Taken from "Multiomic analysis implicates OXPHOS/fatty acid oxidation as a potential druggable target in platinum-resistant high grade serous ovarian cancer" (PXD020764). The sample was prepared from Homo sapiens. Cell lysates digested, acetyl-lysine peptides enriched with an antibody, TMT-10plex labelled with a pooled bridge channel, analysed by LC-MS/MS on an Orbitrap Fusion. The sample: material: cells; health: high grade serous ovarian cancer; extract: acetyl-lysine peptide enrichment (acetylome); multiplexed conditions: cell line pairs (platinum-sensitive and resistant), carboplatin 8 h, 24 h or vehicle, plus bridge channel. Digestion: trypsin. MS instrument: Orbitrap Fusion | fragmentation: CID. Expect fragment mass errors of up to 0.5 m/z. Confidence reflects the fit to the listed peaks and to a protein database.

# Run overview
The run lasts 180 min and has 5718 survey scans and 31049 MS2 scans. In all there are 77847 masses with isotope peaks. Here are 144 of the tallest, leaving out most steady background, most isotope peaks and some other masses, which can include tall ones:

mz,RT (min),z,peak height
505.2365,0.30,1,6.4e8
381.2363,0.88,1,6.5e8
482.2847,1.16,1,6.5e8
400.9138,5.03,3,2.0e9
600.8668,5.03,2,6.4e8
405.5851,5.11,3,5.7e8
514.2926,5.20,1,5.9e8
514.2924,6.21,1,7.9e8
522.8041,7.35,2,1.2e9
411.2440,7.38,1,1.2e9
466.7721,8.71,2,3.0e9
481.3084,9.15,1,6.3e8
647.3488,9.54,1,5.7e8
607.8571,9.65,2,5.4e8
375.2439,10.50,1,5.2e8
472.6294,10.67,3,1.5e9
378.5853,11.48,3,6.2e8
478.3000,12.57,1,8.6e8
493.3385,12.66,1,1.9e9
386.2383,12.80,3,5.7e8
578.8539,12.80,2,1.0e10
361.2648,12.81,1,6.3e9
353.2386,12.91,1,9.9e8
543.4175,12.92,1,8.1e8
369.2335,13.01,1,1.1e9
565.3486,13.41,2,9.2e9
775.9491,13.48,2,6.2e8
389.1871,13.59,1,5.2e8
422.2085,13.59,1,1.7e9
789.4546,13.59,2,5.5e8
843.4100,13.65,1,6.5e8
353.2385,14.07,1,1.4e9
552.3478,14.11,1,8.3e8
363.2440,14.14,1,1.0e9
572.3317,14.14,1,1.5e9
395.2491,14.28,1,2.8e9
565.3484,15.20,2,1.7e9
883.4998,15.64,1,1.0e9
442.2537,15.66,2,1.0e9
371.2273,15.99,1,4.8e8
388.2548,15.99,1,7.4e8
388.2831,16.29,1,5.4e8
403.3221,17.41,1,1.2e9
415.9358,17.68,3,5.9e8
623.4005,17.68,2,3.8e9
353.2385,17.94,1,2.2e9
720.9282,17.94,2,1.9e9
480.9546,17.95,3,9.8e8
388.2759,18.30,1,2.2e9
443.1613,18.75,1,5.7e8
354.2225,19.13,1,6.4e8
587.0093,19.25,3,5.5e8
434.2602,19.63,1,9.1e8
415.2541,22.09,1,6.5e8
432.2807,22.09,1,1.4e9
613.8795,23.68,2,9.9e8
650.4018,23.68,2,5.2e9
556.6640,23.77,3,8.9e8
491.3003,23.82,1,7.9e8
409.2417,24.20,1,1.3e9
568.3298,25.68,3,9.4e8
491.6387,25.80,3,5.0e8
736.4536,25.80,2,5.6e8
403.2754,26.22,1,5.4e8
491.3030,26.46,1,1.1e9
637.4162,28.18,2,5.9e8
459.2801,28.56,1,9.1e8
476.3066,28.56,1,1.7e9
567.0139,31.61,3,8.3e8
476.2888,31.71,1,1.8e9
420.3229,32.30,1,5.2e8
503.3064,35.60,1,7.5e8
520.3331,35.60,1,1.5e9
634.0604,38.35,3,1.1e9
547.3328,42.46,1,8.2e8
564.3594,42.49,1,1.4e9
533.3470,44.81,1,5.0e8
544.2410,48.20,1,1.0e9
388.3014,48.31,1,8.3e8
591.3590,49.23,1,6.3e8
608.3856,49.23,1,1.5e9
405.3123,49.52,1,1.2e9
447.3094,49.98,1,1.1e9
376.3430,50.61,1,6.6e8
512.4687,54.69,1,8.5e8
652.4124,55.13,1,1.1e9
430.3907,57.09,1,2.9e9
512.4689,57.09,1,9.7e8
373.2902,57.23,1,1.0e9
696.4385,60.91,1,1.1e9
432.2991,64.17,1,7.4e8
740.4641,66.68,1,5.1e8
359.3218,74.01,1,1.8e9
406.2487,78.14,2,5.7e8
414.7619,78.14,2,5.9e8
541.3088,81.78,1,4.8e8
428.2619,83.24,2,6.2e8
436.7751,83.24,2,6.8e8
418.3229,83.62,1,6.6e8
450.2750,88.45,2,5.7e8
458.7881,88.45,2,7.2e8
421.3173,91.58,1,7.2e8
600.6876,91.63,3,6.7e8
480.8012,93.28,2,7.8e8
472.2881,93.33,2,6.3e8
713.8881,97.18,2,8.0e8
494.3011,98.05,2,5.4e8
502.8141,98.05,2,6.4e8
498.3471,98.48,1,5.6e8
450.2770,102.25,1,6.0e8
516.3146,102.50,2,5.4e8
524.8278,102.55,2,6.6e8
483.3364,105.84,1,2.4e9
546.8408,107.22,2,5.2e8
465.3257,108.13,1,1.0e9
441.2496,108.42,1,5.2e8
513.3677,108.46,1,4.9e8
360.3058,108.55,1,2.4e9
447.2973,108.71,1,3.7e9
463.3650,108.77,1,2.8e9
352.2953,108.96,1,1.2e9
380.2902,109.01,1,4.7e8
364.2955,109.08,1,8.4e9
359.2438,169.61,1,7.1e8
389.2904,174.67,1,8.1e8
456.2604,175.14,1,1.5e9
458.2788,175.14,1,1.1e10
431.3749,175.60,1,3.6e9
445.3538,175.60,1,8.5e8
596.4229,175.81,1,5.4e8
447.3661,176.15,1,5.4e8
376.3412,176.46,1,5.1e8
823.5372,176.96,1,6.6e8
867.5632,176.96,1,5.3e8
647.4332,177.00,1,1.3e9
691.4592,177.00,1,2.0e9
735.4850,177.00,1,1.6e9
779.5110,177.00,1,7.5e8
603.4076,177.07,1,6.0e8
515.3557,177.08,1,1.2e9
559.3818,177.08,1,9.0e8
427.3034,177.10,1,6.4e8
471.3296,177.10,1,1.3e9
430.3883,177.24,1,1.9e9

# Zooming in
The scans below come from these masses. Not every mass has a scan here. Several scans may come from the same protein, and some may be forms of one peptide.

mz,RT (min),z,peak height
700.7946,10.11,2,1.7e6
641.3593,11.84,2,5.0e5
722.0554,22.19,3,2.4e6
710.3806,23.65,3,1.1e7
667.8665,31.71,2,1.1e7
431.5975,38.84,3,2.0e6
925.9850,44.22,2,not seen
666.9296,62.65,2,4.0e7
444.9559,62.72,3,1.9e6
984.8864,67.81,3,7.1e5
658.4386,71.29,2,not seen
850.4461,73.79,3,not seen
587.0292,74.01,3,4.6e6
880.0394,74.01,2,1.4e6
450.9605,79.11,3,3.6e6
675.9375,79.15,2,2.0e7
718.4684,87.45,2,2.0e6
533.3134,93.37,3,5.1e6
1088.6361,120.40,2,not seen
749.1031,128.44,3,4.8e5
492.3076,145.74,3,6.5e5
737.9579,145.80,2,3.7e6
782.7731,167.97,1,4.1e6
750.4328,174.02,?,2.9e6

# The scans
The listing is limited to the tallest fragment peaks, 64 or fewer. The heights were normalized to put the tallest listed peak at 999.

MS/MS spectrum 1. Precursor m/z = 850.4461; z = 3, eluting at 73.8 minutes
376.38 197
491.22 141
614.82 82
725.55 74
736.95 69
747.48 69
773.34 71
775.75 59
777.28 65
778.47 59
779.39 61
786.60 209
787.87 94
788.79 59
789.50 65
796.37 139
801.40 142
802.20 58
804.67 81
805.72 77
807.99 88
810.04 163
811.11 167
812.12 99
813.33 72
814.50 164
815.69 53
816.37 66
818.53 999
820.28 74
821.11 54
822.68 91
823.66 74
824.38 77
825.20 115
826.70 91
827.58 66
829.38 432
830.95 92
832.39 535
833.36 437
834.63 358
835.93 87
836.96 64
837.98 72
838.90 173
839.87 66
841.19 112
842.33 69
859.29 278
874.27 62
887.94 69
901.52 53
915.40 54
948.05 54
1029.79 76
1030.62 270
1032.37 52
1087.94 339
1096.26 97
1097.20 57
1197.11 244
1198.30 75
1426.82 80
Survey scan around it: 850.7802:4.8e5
Call: [TMT6plex]-EGAGSSALK[Acetyl]RPFEDGLGDDK[TMT6plex]
Estimated probability: 90%
Also possible: none found
What each peak is: y_1 = 376.38 | y_2 = 491.22 | y_12++ = 824.38 | y_19++ = 1096.26 | b_7 = 789.50 | b_10++ = 614.82 | b_12++ = 736.95 | b_13++ = 801.40 | b_14++ = 859.29 | b_19++ = 1087.94 | y_6-NH3 = 816.37

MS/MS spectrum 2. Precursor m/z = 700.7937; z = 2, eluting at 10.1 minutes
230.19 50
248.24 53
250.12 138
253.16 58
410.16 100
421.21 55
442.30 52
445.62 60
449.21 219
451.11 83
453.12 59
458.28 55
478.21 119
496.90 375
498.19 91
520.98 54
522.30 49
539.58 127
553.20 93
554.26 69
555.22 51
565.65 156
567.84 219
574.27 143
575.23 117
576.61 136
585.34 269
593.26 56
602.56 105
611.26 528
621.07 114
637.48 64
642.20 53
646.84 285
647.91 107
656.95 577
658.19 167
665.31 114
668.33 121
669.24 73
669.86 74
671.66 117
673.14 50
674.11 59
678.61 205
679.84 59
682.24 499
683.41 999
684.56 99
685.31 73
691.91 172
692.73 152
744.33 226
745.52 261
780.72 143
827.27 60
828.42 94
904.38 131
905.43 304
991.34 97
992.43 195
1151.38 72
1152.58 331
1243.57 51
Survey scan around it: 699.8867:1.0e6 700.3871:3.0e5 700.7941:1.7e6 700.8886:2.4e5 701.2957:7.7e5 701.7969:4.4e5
Call: [TMT6plex]-GASEK[Acetyl]C[Carbamidomethyl]SC[Carbamidomethyl]C[Carbamidomethyl]A
Estimated probability: 98%
Also possible: none found
What each peak is: y_2 = 250.12 | y_3 = 410.16 | y_4 = 496.90 | y_5 = 656.95 | y_6 = 827.27 | y_8++ = 522.30 | b_4 = 574.27 | b_5 = 744.33 | b_6 = 904.38 | b_7 = 991.34 | b_8 = 1151.38 | precursor-H2O++ = 691.91

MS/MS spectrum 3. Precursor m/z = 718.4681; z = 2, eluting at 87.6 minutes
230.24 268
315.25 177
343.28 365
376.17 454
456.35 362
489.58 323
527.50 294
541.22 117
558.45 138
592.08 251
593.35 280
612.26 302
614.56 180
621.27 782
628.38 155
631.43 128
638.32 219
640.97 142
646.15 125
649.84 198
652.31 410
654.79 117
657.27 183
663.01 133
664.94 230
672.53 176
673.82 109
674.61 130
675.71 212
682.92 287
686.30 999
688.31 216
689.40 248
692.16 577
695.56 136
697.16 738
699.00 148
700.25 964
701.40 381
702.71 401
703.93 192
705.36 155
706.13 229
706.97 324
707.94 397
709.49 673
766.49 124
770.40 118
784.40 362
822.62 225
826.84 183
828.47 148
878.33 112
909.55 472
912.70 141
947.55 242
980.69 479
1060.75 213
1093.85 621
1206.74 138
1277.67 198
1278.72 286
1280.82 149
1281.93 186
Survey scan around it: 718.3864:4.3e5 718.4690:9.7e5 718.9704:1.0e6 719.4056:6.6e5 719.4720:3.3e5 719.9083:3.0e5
Call: [TMT6plex]-ILASK[Acetyl]YLK[TMT6plex]
Estimated probability: 99%
Also possible: none found
What each peak is: y_1 = 376.17 | y_2 = 489.58 | y_3 = 652.31 | y_4 = 822.62 | y_5 = 909.55 | y_6 = 980.69 | y_7 = 1093.85 | b_1 = 343.28 | b_2 = 456.35 | b_3 = 527.50 | b_4 = 614.56 | b_5 = 784.40 | b_6 = 947.55 | b_7 = 1060.75 | b_5-H2O = 766.49 | a_1 = 315.25 | precursor-H2O++ = 709.49

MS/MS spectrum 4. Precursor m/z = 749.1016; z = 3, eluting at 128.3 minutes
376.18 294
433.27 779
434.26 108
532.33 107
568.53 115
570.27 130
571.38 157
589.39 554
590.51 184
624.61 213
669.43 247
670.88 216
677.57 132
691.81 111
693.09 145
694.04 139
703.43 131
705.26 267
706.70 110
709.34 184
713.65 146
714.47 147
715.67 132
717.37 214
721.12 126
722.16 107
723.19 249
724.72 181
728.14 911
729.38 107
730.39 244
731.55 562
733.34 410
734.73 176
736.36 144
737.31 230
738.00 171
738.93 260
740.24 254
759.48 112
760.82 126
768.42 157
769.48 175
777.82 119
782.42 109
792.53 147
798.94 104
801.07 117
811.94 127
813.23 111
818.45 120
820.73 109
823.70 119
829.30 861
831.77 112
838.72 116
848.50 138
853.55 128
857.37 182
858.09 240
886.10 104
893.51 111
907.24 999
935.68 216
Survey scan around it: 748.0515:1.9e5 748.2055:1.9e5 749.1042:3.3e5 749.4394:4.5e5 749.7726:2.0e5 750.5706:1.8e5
Call: [TMT6plex]-GALVVVNDLGGDFK[Acetyl]GVGK[TMT6plex]
Estimated probability: 99%
Also possible: none found
What each peak is: y_1 = 376.18 | y_2 = 433.27 | y_3 = 532.33 | y_4 = 589.39 | y_5 = 759.48 | y_9++ = 568.53 | y_14++ = 838.72 | b_4 = 570.27 | b_5 = 669.43 | b_6 = 768.42 | b_14++ = 829.30 | b_16++ = 907.24 | b_17++ or y_16-H2O++ = 935.68 | y_2 13C = 434.26 | y_4 13C = 590.51

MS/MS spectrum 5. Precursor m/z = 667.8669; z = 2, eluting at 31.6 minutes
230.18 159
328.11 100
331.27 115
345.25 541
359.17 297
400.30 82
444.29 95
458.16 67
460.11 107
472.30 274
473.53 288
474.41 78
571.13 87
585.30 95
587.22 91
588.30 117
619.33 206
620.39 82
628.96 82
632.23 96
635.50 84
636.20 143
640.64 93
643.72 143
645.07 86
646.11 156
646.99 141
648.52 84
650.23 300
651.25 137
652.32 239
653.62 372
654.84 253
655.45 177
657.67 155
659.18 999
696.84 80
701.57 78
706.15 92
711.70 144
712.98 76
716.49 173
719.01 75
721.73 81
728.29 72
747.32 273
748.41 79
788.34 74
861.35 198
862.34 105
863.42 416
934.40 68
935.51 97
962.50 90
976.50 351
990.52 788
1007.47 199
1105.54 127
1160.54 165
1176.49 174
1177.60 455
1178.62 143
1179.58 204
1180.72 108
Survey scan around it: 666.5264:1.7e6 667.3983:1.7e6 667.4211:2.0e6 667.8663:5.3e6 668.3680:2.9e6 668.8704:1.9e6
Call: [TMT6plex]-EIFQNEK[Acetyl]R
Estimated probability: 99%
Also possible: none found
What each peak is: y_2 = 345.25 | y_4 = 588.30 | y_5 = 716.49 | y_6 = 863.42 | y_7 = 976.50 | b_1 = 359.17 | b_2 = 472.30 | b_3 = 619.33 | b_4 = 747.32 | b_5 = 861.35 | b_6 = 990.52 | b_7 = 1160.54 | a_1 = 331.27 | a_2 = 444.29 | a_6 = 962.50 | precursor-H2O++ = 659.18 | b_3 13C = 620.39 | b_4 13C = 748.41 | b_5 13C = 862.34

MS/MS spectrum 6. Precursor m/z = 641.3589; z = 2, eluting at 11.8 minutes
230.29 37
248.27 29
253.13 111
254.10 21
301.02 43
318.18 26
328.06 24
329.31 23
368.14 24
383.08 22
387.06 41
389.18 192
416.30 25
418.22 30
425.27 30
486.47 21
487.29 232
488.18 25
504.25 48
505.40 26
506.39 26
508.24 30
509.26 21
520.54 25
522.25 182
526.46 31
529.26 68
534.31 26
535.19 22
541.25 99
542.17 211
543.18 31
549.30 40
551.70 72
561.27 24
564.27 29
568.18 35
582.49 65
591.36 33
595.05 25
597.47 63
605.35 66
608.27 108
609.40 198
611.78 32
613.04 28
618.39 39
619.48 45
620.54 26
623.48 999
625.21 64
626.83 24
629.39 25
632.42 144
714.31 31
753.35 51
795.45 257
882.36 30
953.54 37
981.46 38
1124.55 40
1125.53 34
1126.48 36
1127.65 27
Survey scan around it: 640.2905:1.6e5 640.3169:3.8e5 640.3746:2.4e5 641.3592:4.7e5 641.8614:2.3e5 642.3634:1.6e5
Call: [TMT6plex]-AADK[Acetyl]GPAAGPR
Estimated probability: 99%
Also possible: none found
What each peak is: y_6 = 568.18 | y_7 = 625.21 | y_8 = 795.45 | y_10 = 981.46 | b_1 = 301.02 | b_3 = 487.29 | b_5 = 714.31 | b_7 = 882.36 | b_8 = 953.54 | y_7-NH3 = 608.27 | a_4 = 629.39 | precursor-H2O++ = 632.42 | b_3 13C = 488.18

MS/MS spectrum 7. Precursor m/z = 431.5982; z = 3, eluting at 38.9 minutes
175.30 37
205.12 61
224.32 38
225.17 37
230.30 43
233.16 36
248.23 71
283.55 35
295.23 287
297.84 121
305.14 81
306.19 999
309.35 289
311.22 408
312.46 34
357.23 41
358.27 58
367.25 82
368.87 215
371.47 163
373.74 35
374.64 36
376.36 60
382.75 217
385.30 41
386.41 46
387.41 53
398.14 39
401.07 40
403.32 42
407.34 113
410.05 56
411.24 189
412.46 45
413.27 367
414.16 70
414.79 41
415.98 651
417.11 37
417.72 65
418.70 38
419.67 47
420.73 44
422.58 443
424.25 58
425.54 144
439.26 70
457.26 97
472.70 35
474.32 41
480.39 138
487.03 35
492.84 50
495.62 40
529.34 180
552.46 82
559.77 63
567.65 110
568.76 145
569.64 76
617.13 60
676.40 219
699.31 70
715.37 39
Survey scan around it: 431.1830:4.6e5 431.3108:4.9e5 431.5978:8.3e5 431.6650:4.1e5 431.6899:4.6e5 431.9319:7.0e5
Call: [TMT6plex]-HLHFIIQR
Estimated probability: 99%
Also possible: none found
What each peak is: y_4 = 529.34 | y_5 = 676.40 | y_6++ = 407.34 | b_1 = 367.25 | b_2 = 480.39 | b_3++ = 309.35 | b_4++ = 382.75 | b_5++ = 439.26 | precursor-H2O+++ = 425.54

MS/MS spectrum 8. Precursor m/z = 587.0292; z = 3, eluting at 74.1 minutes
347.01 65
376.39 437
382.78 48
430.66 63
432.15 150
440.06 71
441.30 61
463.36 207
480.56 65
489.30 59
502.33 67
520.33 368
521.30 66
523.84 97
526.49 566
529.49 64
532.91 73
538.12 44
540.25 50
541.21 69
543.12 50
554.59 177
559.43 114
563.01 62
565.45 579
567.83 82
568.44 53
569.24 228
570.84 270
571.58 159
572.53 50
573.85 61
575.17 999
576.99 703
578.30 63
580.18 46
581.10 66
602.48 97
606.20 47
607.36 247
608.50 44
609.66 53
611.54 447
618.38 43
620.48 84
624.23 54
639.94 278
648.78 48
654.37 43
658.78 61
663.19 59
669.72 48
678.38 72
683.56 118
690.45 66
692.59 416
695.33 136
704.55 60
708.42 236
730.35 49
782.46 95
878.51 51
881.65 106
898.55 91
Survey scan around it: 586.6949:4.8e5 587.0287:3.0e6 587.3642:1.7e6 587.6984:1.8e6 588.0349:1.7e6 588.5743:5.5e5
Call: [TMT6plex]-GVPVISVK[Acetyl]TSGSK[TMT6plex]
Estimated probability: 99%
Also possible: none found
What each peak is: y_1 = 376.39 | y_2 = 463.36 | y_3 = 520.33 | y_4 = 607.36 | y_5 = 708.42 | y_6 = 878.51 | y_7++ = 489.30 | y_8++ = 532.91 | b_5 = 695.33 | b_6 = 782.46 | b_7 = 881.65 | b_8++ = 526.49 | b_9++ = 576.99 | b_10++ = 620.48 | b_12++ = 692.59 | y_3-H2O = 502.33 | y_8-H2O++ = 523.84 | b_9-H2O++ = 567.83 | b_10-H2O++ = 611.54 | b_11-H2O++ = 639.94 | b_12-H2O++ = 683.56 | y_3 13C = 521.30 | y_4 13C = 608.50

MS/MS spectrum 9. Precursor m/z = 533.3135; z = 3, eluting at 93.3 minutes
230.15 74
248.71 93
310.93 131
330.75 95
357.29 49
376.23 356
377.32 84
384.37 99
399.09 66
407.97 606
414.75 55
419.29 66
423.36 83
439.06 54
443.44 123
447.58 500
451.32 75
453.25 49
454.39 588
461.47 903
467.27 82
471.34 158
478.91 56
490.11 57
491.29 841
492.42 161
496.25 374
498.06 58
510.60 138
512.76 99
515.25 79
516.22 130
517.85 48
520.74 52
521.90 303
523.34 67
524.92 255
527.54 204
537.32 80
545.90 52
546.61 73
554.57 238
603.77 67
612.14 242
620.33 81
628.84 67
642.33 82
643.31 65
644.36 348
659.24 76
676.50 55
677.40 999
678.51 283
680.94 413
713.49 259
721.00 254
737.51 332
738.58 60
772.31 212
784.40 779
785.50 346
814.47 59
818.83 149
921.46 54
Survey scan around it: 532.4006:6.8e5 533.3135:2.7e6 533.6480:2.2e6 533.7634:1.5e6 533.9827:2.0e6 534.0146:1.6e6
Call: [TMT6plex]-IWLAAHWDK[TMT6plex]
Estimated probability: 99%
Also possible: none found
What each peak is: y_1 = 376.23 | y_2 = 491.29 | y_3 = 677.40 | y_4 = 814.47 | y_4++ = 407.97 | y_5++ = 443.44 | y_6++ = 478.91 | b_3 = 642.33 | b_4 = 713.49 | b_5 = 784.40 | b_6 = 921.46 | b_6++ = 461.47 | b_7++ = 554.57 | b_8++ = 612.14 | precursor-H2O+++ = 527.54 | y_1 13C = 377.32 | y_2 13C = 492.42 | y_3 13C = 678.51 | b_5 13C = 785.50

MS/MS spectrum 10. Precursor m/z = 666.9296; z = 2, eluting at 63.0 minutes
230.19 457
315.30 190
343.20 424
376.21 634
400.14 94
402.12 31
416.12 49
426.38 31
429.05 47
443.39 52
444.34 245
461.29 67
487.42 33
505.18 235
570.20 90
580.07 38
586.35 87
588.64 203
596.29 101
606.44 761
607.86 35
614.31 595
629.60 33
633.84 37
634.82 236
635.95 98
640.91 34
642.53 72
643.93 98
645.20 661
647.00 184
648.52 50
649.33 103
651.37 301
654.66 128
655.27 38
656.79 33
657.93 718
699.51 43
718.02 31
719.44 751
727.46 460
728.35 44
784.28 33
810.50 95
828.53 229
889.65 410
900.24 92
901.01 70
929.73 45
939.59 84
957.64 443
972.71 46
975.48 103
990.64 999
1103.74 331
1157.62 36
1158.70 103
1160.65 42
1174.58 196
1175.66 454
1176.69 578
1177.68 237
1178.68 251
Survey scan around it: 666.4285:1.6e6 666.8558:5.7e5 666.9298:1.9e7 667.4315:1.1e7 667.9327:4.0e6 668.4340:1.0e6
Call: [TMT6plex]-LTK[Acetyl]LTEK[TMT6plex]
Estimated probability: 99%
Also possible: none found
What each peak is: y_1 = 376.21 | y_2 = 505.18 | y_3 = 606.44 | y_4 = 719.44 | y_5 = 889.65 | y_6 = 990.64 | b_1 = 343.20 | b_2 = 444.34 | b_3 = 614.31 | b_4 = 727.46 | b_5 = 828.53 | b_6 = 957.64 | y_6-H2O = 972.71 | b_2-H2O = 426.38 | b_3-H2O = 596.29 | b_5-H2O = 810.50 | b_6-H2O = 939.59 | a_1 = 315.30 | a_2 = 416.12 | a_3 = 586.35 | a_4 = 699.51 | precursor-H2O++ = 657.93 | b_4 13C = 728.35

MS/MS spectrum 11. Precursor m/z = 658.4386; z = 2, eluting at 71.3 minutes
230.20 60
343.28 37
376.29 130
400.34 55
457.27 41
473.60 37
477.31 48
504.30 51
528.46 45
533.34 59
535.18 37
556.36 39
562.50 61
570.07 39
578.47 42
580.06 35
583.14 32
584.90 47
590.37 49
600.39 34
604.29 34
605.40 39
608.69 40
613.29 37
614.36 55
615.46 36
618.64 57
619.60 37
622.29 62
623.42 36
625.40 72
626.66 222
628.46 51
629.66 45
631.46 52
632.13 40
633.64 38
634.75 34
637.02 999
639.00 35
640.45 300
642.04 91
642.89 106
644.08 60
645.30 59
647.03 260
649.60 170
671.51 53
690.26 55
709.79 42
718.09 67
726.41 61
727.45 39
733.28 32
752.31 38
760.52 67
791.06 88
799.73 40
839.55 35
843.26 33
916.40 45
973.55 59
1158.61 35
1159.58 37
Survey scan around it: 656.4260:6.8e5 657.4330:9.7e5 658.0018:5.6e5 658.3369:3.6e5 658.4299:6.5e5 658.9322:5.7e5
Call: [TMT6plex]-LNVK[Acetyl]LTK[TMT6plex]
Estimated probability: 90%
Also possible: none found
What each peak is: y_1 = 376.29 | y_2 = 477.31 | y_3 = 590.37 | y_4 = 760.52 | y_6 = 973.55 | b_1 = 343.28 | b_2 = 457.27 | b_3 = 556.36 | b_4 = 726.41 | b_5 = 839.55 | a_3 = 528.46 | precursor-H2O++ = 649.60

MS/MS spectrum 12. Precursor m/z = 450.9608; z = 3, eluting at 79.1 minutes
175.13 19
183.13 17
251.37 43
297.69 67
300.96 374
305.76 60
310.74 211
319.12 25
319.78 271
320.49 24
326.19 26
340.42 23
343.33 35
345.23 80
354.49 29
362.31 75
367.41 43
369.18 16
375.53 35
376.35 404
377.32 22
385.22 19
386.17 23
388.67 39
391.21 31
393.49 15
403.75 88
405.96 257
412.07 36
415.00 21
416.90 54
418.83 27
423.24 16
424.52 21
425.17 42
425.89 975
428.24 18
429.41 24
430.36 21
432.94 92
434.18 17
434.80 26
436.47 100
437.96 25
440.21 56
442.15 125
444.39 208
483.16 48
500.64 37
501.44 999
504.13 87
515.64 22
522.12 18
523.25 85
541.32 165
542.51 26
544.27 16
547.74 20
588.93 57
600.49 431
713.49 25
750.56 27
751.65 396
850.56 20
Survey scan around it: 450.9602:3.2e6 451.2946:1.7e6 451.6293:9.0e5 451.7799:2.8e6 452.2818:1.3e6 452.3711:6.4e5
Call: [TMT6plex]-IPTPIVGVK[Acetyl]R
Estimated probability: 99%
Also possible: none found
What each peak is: y_2 = 345.23 | y_3 = 444.39 | y_4 = 501.44 | y_5 = 600.49 | y_5++ = 300.96 | y_6 = 713.49 | y_7++ = 405.96 | b_1 = 343.33 | b_3 = 541.32 | b_4++ = 319.78 | b_5 = 751.65 | b_5++ = 376.35 | b_6++ = 425.89 | b_8++ = 504.13 | b_9++ = 588.93 | b_3 13C = 542.51

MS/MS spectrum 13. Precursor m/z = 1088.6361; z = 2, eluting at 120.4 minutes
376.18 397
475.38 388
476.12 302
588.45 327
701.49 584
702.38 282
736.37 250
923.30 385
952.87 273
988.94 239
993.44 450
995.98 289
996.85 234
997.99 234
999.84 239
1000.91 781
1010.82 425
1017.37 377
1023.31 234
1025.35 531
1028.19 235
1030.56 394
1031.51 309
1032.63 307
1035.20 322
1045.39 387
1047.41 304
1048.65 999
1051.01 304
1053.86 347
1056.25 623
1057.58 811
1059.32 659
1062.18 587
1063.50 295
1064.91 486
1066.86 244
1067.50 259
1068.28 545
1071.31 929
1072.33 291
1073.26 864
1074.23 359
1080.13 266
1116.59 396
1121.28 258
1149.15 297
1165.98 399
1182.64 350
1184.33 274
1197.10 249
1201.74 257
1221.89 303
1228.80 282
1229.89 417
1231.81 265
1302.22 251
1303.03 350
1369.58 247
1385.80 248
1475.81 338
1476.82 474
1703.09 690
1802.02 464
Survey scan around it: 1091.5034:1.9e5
Call: [TMT6plex]-GSTPYGGVK[Acetyl]LEDLIVK[TMT6plex]
Estimated probability: 90%
Also possible: none found
What each peak is: y_1 = 376.18 | y_3 = 588.45 | y_4 = 701.49 | y_8 = 1228.80 | b_10 = 1231.81 | b_12 = 1475.81 | y_2 or b_3 = 475.38 | y_4 13C = 702.38

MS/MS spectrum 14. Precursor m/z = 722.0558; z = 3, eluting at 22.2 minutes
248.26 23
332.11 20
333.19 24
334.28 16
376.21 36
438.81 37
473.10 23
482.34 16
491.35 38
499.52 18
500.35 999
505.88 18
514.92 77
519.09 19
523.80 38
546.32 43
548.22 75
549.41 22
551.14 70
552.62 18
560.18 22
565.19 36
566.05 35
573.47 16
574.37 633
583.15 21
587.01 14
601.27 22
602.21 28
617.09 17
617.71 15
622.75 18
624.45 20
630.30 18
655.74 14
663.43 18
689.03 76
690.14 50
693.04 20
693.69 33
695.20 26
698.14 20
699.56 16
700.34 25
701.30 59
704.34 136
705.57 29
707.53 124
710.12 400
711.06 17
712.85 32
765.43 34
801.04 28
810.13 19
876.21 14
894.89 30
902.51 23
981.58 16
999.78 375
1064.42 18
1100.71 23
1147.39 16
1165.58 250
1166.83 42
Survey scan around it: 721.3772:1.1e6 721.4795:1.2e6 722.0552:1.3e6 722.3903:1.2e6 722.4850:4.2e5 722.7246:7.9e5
Call: [TMT6plex]-SATDGNTSTTPPTSAK[Acetyl]K[TMT6plex]
Estimated probability: 99%
Also possible: none found
What each peak is: y_1 = 376.21 | y_2 = 546.32 | y_4 = 704.34 | y_6 = 902.51 | y_7 = 999.78 | y_7++ = 500.35 | y_8 = 1100.71 | y_9++ = 601.27 | b_9 = 1064.42 | b_10 = 1165.58 | b_16++ = 894.89 | b_10-H2O++ = 574.37

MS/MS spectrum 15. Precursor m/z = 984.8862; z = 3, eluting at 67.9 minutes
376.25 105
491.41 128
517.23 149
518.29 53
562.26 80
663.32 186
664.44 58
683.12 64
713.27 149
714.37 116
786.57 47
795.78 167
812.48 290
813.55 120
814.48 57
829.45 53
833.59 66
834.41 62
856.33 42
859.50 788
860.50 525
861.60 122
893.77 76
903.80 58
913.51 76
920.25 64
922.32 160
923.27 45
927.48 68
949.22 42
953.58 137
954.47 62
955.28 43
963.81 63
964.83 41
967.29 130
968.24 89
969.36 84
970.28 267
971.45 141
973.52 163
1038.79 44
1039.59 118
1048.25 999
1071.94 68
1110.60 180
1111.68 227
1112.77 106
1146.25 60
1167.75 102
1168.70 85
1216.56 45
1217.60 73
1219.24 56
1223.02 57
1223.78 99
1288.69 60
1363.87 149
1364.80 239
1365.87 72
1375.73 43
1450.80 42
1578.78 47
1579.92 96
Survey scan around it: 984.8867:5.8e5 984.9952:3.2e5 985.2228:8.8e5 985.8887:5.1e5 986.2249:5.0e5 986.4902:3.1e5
Call: [TMT6plex]-VSTPVVK[Acetyl]QGPVSQSATQQPVTADK[TMT6plex]
Estimated probability: 99%
Also possible: none found
What each peak is: y_1 = 376.25 | y_2 = 491.41 | y_3 = 562.26 | y_4 = 663.32 | y_6 = 859.50 | y_9 = 1216.56 | y_13++ = 795.78 | y_15++ = 893.77 | y_16++ = 922.32 | b_3 = 517.23 | b_5 = 713.27 | b_6 = 812.48 | b_8 = 1110.60 | b_9 = 1167.75 | b_11 = 1363.87 | b_12 = 1450.80 | b_13 = 1578.78 | b_14++ = 833.59 | y_13-H2O++ = 786.57 | y_19-H2O++ = 1111.68 | b_3 13C = 518.29 | y_4 13C = 664.44 | b_6 13C = 813.55 | y_6 13C = 860.50 | b_9 13C = 1168.70

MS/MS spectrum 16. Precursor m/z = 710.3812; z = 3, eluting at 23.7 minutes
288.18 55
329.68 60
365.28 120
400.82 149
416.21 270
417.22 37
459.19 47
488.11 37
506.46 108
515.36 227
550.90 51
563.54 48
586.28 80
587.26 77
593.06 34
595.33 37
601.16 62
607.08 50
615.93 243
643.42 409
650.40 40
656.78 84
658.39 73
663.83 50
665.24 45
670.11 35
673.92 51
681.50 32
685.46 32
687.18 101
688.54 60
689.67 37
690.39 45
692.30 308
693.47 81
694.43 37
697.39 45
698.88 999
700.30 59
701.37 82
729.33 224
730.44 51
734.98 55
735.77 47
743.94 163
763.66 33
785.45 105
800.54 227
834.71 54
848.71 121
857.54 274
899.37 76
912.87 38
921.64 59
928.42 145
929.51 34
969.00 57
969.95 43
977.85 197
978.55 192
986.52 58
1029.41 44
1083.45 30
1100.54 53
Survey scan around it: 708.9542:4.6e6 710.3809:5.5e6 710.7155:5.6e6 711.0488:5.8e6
Call: [TMT6plex]-SAAQAAAQTNSNAAGK[Acetyl]QLR
Estimated probability: 99%
Also possible: none found
What each peak is: y_2 = 288.18 | y_3 = 416.21 | y_4 = 586.28 | y_5 = 643.42 | y_7 = 785.45 | y_8 = 899.37 | y_9 = 986.52 | y_10 = 1100.54 | y_10++ = 550.90 | y_11++ = 601.16 | y_12++ = 665.24 | b_3 = 459.19 | b_5 = 658.39 | b_6 = 729.33 | b_6++ = 365.28 | b_8 = 928.42 | b_9 = 1029.41 | b_9++ = 515.36 | b_11++ = 615.93 | b_14++ = 743.94 | b_16++ = 857.54 | b_18++ = 977.85 | y_10-NH3 = 1083.45 | b_9-H2O++ = 506.46 | y_12-NH3++ or y_12-H2O++ = 656.78 | y_13-H2O++ or y_13-NH3++ = 692.30 | y_3 13C = 417.22 | b_6 13C = 730.44 | b_8 13C = 929.51

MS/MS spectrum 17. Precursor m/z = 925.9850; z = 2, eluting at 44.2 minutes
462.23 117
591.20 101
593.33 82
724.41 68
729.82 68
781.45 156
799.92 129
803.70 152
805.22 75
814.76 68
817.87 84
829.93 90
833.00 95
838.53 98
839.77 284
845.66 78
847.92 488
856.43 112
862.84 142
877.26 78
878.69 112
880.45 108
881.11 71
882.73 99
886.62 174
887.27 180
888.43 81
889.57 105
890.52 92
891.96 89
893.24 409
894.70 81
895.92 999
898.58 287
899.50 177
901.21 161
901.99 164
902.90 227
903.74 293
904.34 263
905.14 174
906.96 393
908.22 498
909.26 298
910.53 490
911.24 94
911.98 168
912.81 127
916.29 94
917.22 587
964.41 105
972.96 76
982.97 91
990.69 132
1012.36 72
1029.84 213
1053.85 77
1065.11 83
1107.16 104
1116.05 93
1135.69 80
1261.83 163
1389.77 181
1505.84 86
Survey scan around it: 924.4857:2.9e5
Call: [TMT6plex]-VYTMGPPREELSSR
Estimated probability: 90%
Also possible: none found
What each peak is: y_4 = 462.23 | y_5 = 591.20 | b_3 = 593.33 | b_4 = 724.41 | b_5 = 781.45 | b_6 = 878.69 | b_10 = 1389.77 | precursor-H2O++ = 917.22

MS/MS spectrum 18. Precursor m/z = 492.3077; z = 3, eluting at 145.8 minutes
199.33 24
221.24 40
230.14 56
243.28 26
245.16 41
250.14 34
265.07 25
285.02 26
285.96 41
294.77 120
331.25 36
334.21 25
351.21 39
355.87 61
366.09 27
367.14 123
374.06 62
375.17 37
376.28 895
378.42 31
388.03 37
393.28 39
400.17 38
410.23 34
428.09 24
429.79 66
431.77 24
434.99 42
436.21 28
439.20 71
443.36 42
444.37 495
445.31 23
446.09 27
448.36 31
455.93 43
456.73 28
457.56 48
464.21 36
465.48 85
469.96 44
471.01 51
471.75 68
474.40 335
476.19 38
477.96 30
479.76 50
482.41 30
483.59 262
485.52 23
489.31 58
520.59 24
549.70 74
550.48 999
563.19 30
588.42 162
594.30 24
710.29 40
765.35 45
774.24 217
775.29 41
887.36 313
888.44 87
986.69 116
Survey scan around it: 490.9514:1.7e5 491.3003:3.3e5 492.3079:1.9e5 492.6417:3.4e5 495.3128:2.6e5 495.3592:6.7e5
Call: [TMT6plex]-FYSFLVLK[TMT6plex]
Estimated probability: 90%
Also possible: [TMT6plex]-LEMGNLVLK[TMT6plex] (confidence 10%)
The fragments do not clearly separate these candidates.
What each peak is, assuming the first: y_1 = 376.28 | y_2 = 489.31 | y_3 = 588.42 | y_3++ = 294.77 | y_4++ = 351.21 | b_4 = 774.24 | b_5 = 887.36 | b_5++ = 444.37 | b_6 = 986.69 | b_7++ = 550.48 | b_4 13C = 775.29 | b_5 13C = 888.44

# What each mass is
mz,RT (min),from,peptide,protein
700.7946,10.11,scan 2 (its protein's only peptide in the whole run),[TMT6plex]-GASEK[Acetyl]C[Carbamidomethyl]SC[Carbamidomethyl]C[Carbamidomethyl]A,MT1G (or a close relative) (rests on one peptide)
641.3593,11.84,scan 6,[TMT6plex]-AADK[Acetyl]GPAAGPR,DDX54
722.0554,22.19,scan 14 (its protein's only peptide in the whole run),[TMT6plex]-SATDGNTSTTPPTSAK[Acetyl]K[TMT6plex],CUL4B (rests on one peptide)
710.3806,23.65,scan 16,[TMT6plex]-SAAQAAAQTNSNAAGK[Acetyl]QLR,SERBP1
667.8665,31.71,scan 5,[TMT6plex]-EIFQNEK[Acetyl]R,NNT
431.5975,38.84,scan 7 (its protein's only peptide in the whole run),[TMT6plex]-HLHFIIQR,CMTR2 (rests on one peptide)
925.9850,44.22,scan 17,[TMT6plex]-VYTMGPPREELSSR,-
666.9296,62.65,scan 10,[TMT6plex]-LTK[Acetyl]LTEK[TMT6plex],AHCY
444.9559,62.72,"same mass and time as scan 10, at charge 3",[TMT6plex]-LTK[Acetyl]LTEK[TMT6plex],AHCY
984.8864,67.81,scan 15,[TMT6plex]-VSTPVVK[Acetyl]QGPVSQSATQQPVTADK[TMT6plex],WAC
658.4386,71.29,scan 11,[TMT6plex]-LNVK[Acetyl]LTK[TMT6plex],AHCY
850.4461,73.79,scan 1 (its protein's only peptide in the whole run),[TMT6plex]-EGAGSSALK[Acetyl]RPFEDGLGDDK[TMT6plex],STRBP (rests on one peptide)
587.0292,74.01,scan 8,[TMT6plex]-GVPVISVK[Acetyl]TSGSK[TMT6plex],SAFB
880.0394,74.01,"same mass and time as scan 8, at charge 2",[TMT6plex]-GVPVISVK[Acetyl]TSGSK[TMT6plex],SAFB
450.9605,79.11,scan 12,[TMT6plex]-IPTPIVGVK[Acetyl]R,PAPOLA
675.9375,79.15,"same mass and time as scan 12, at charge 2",[TMT6plex]-IPTPIVGVK[Acetyl]R,PAPOLA
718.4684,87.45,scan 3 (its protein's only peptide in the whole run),[TMT6plex]-ILASK[Acetyl]YLK[TMT6plex],CHRAC1 (rests on one peptide)
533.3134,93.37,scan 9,[TMT6plex]-IWLAAHWDK[TMT6plex],RAD21
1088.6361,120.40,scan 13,[TMT6plex]-GSTPYGGVK[Acetyl]LEDLIVK[TMT6plex],ACAT1
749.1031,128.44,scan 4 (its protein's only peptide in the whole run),[TMT6plex]-GALVVVNDLGGDFK[Acetyl]GVGK[TMT6plex],HSD17B4 (rests on one peptide)
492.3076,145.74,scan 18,[TMT6plex]-FYSFLVLK[TMT6plex],RAD21 (or a close relative)
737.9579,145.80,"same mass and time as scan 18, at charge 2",[TMT6plex]-FYSFLVLK[TMT6plex],RAD21 (or a close relative)
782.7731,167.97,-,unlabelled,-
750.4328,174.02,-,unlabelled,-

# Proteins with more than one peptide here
- Scans 9 and 18: 2 peptides of Double-strand-break repair protein rad21 homolog (RAD21, O60216). These scans cover residues 17-25 and 597-604 of its 631 residues. 1 of the peptides could also come from a close relative.
- Scans 10 and 11: 2 peptides of Adenosylhomocysteinase (AHCY, P23526). These scans cover residues 402-412 of its 432 residues.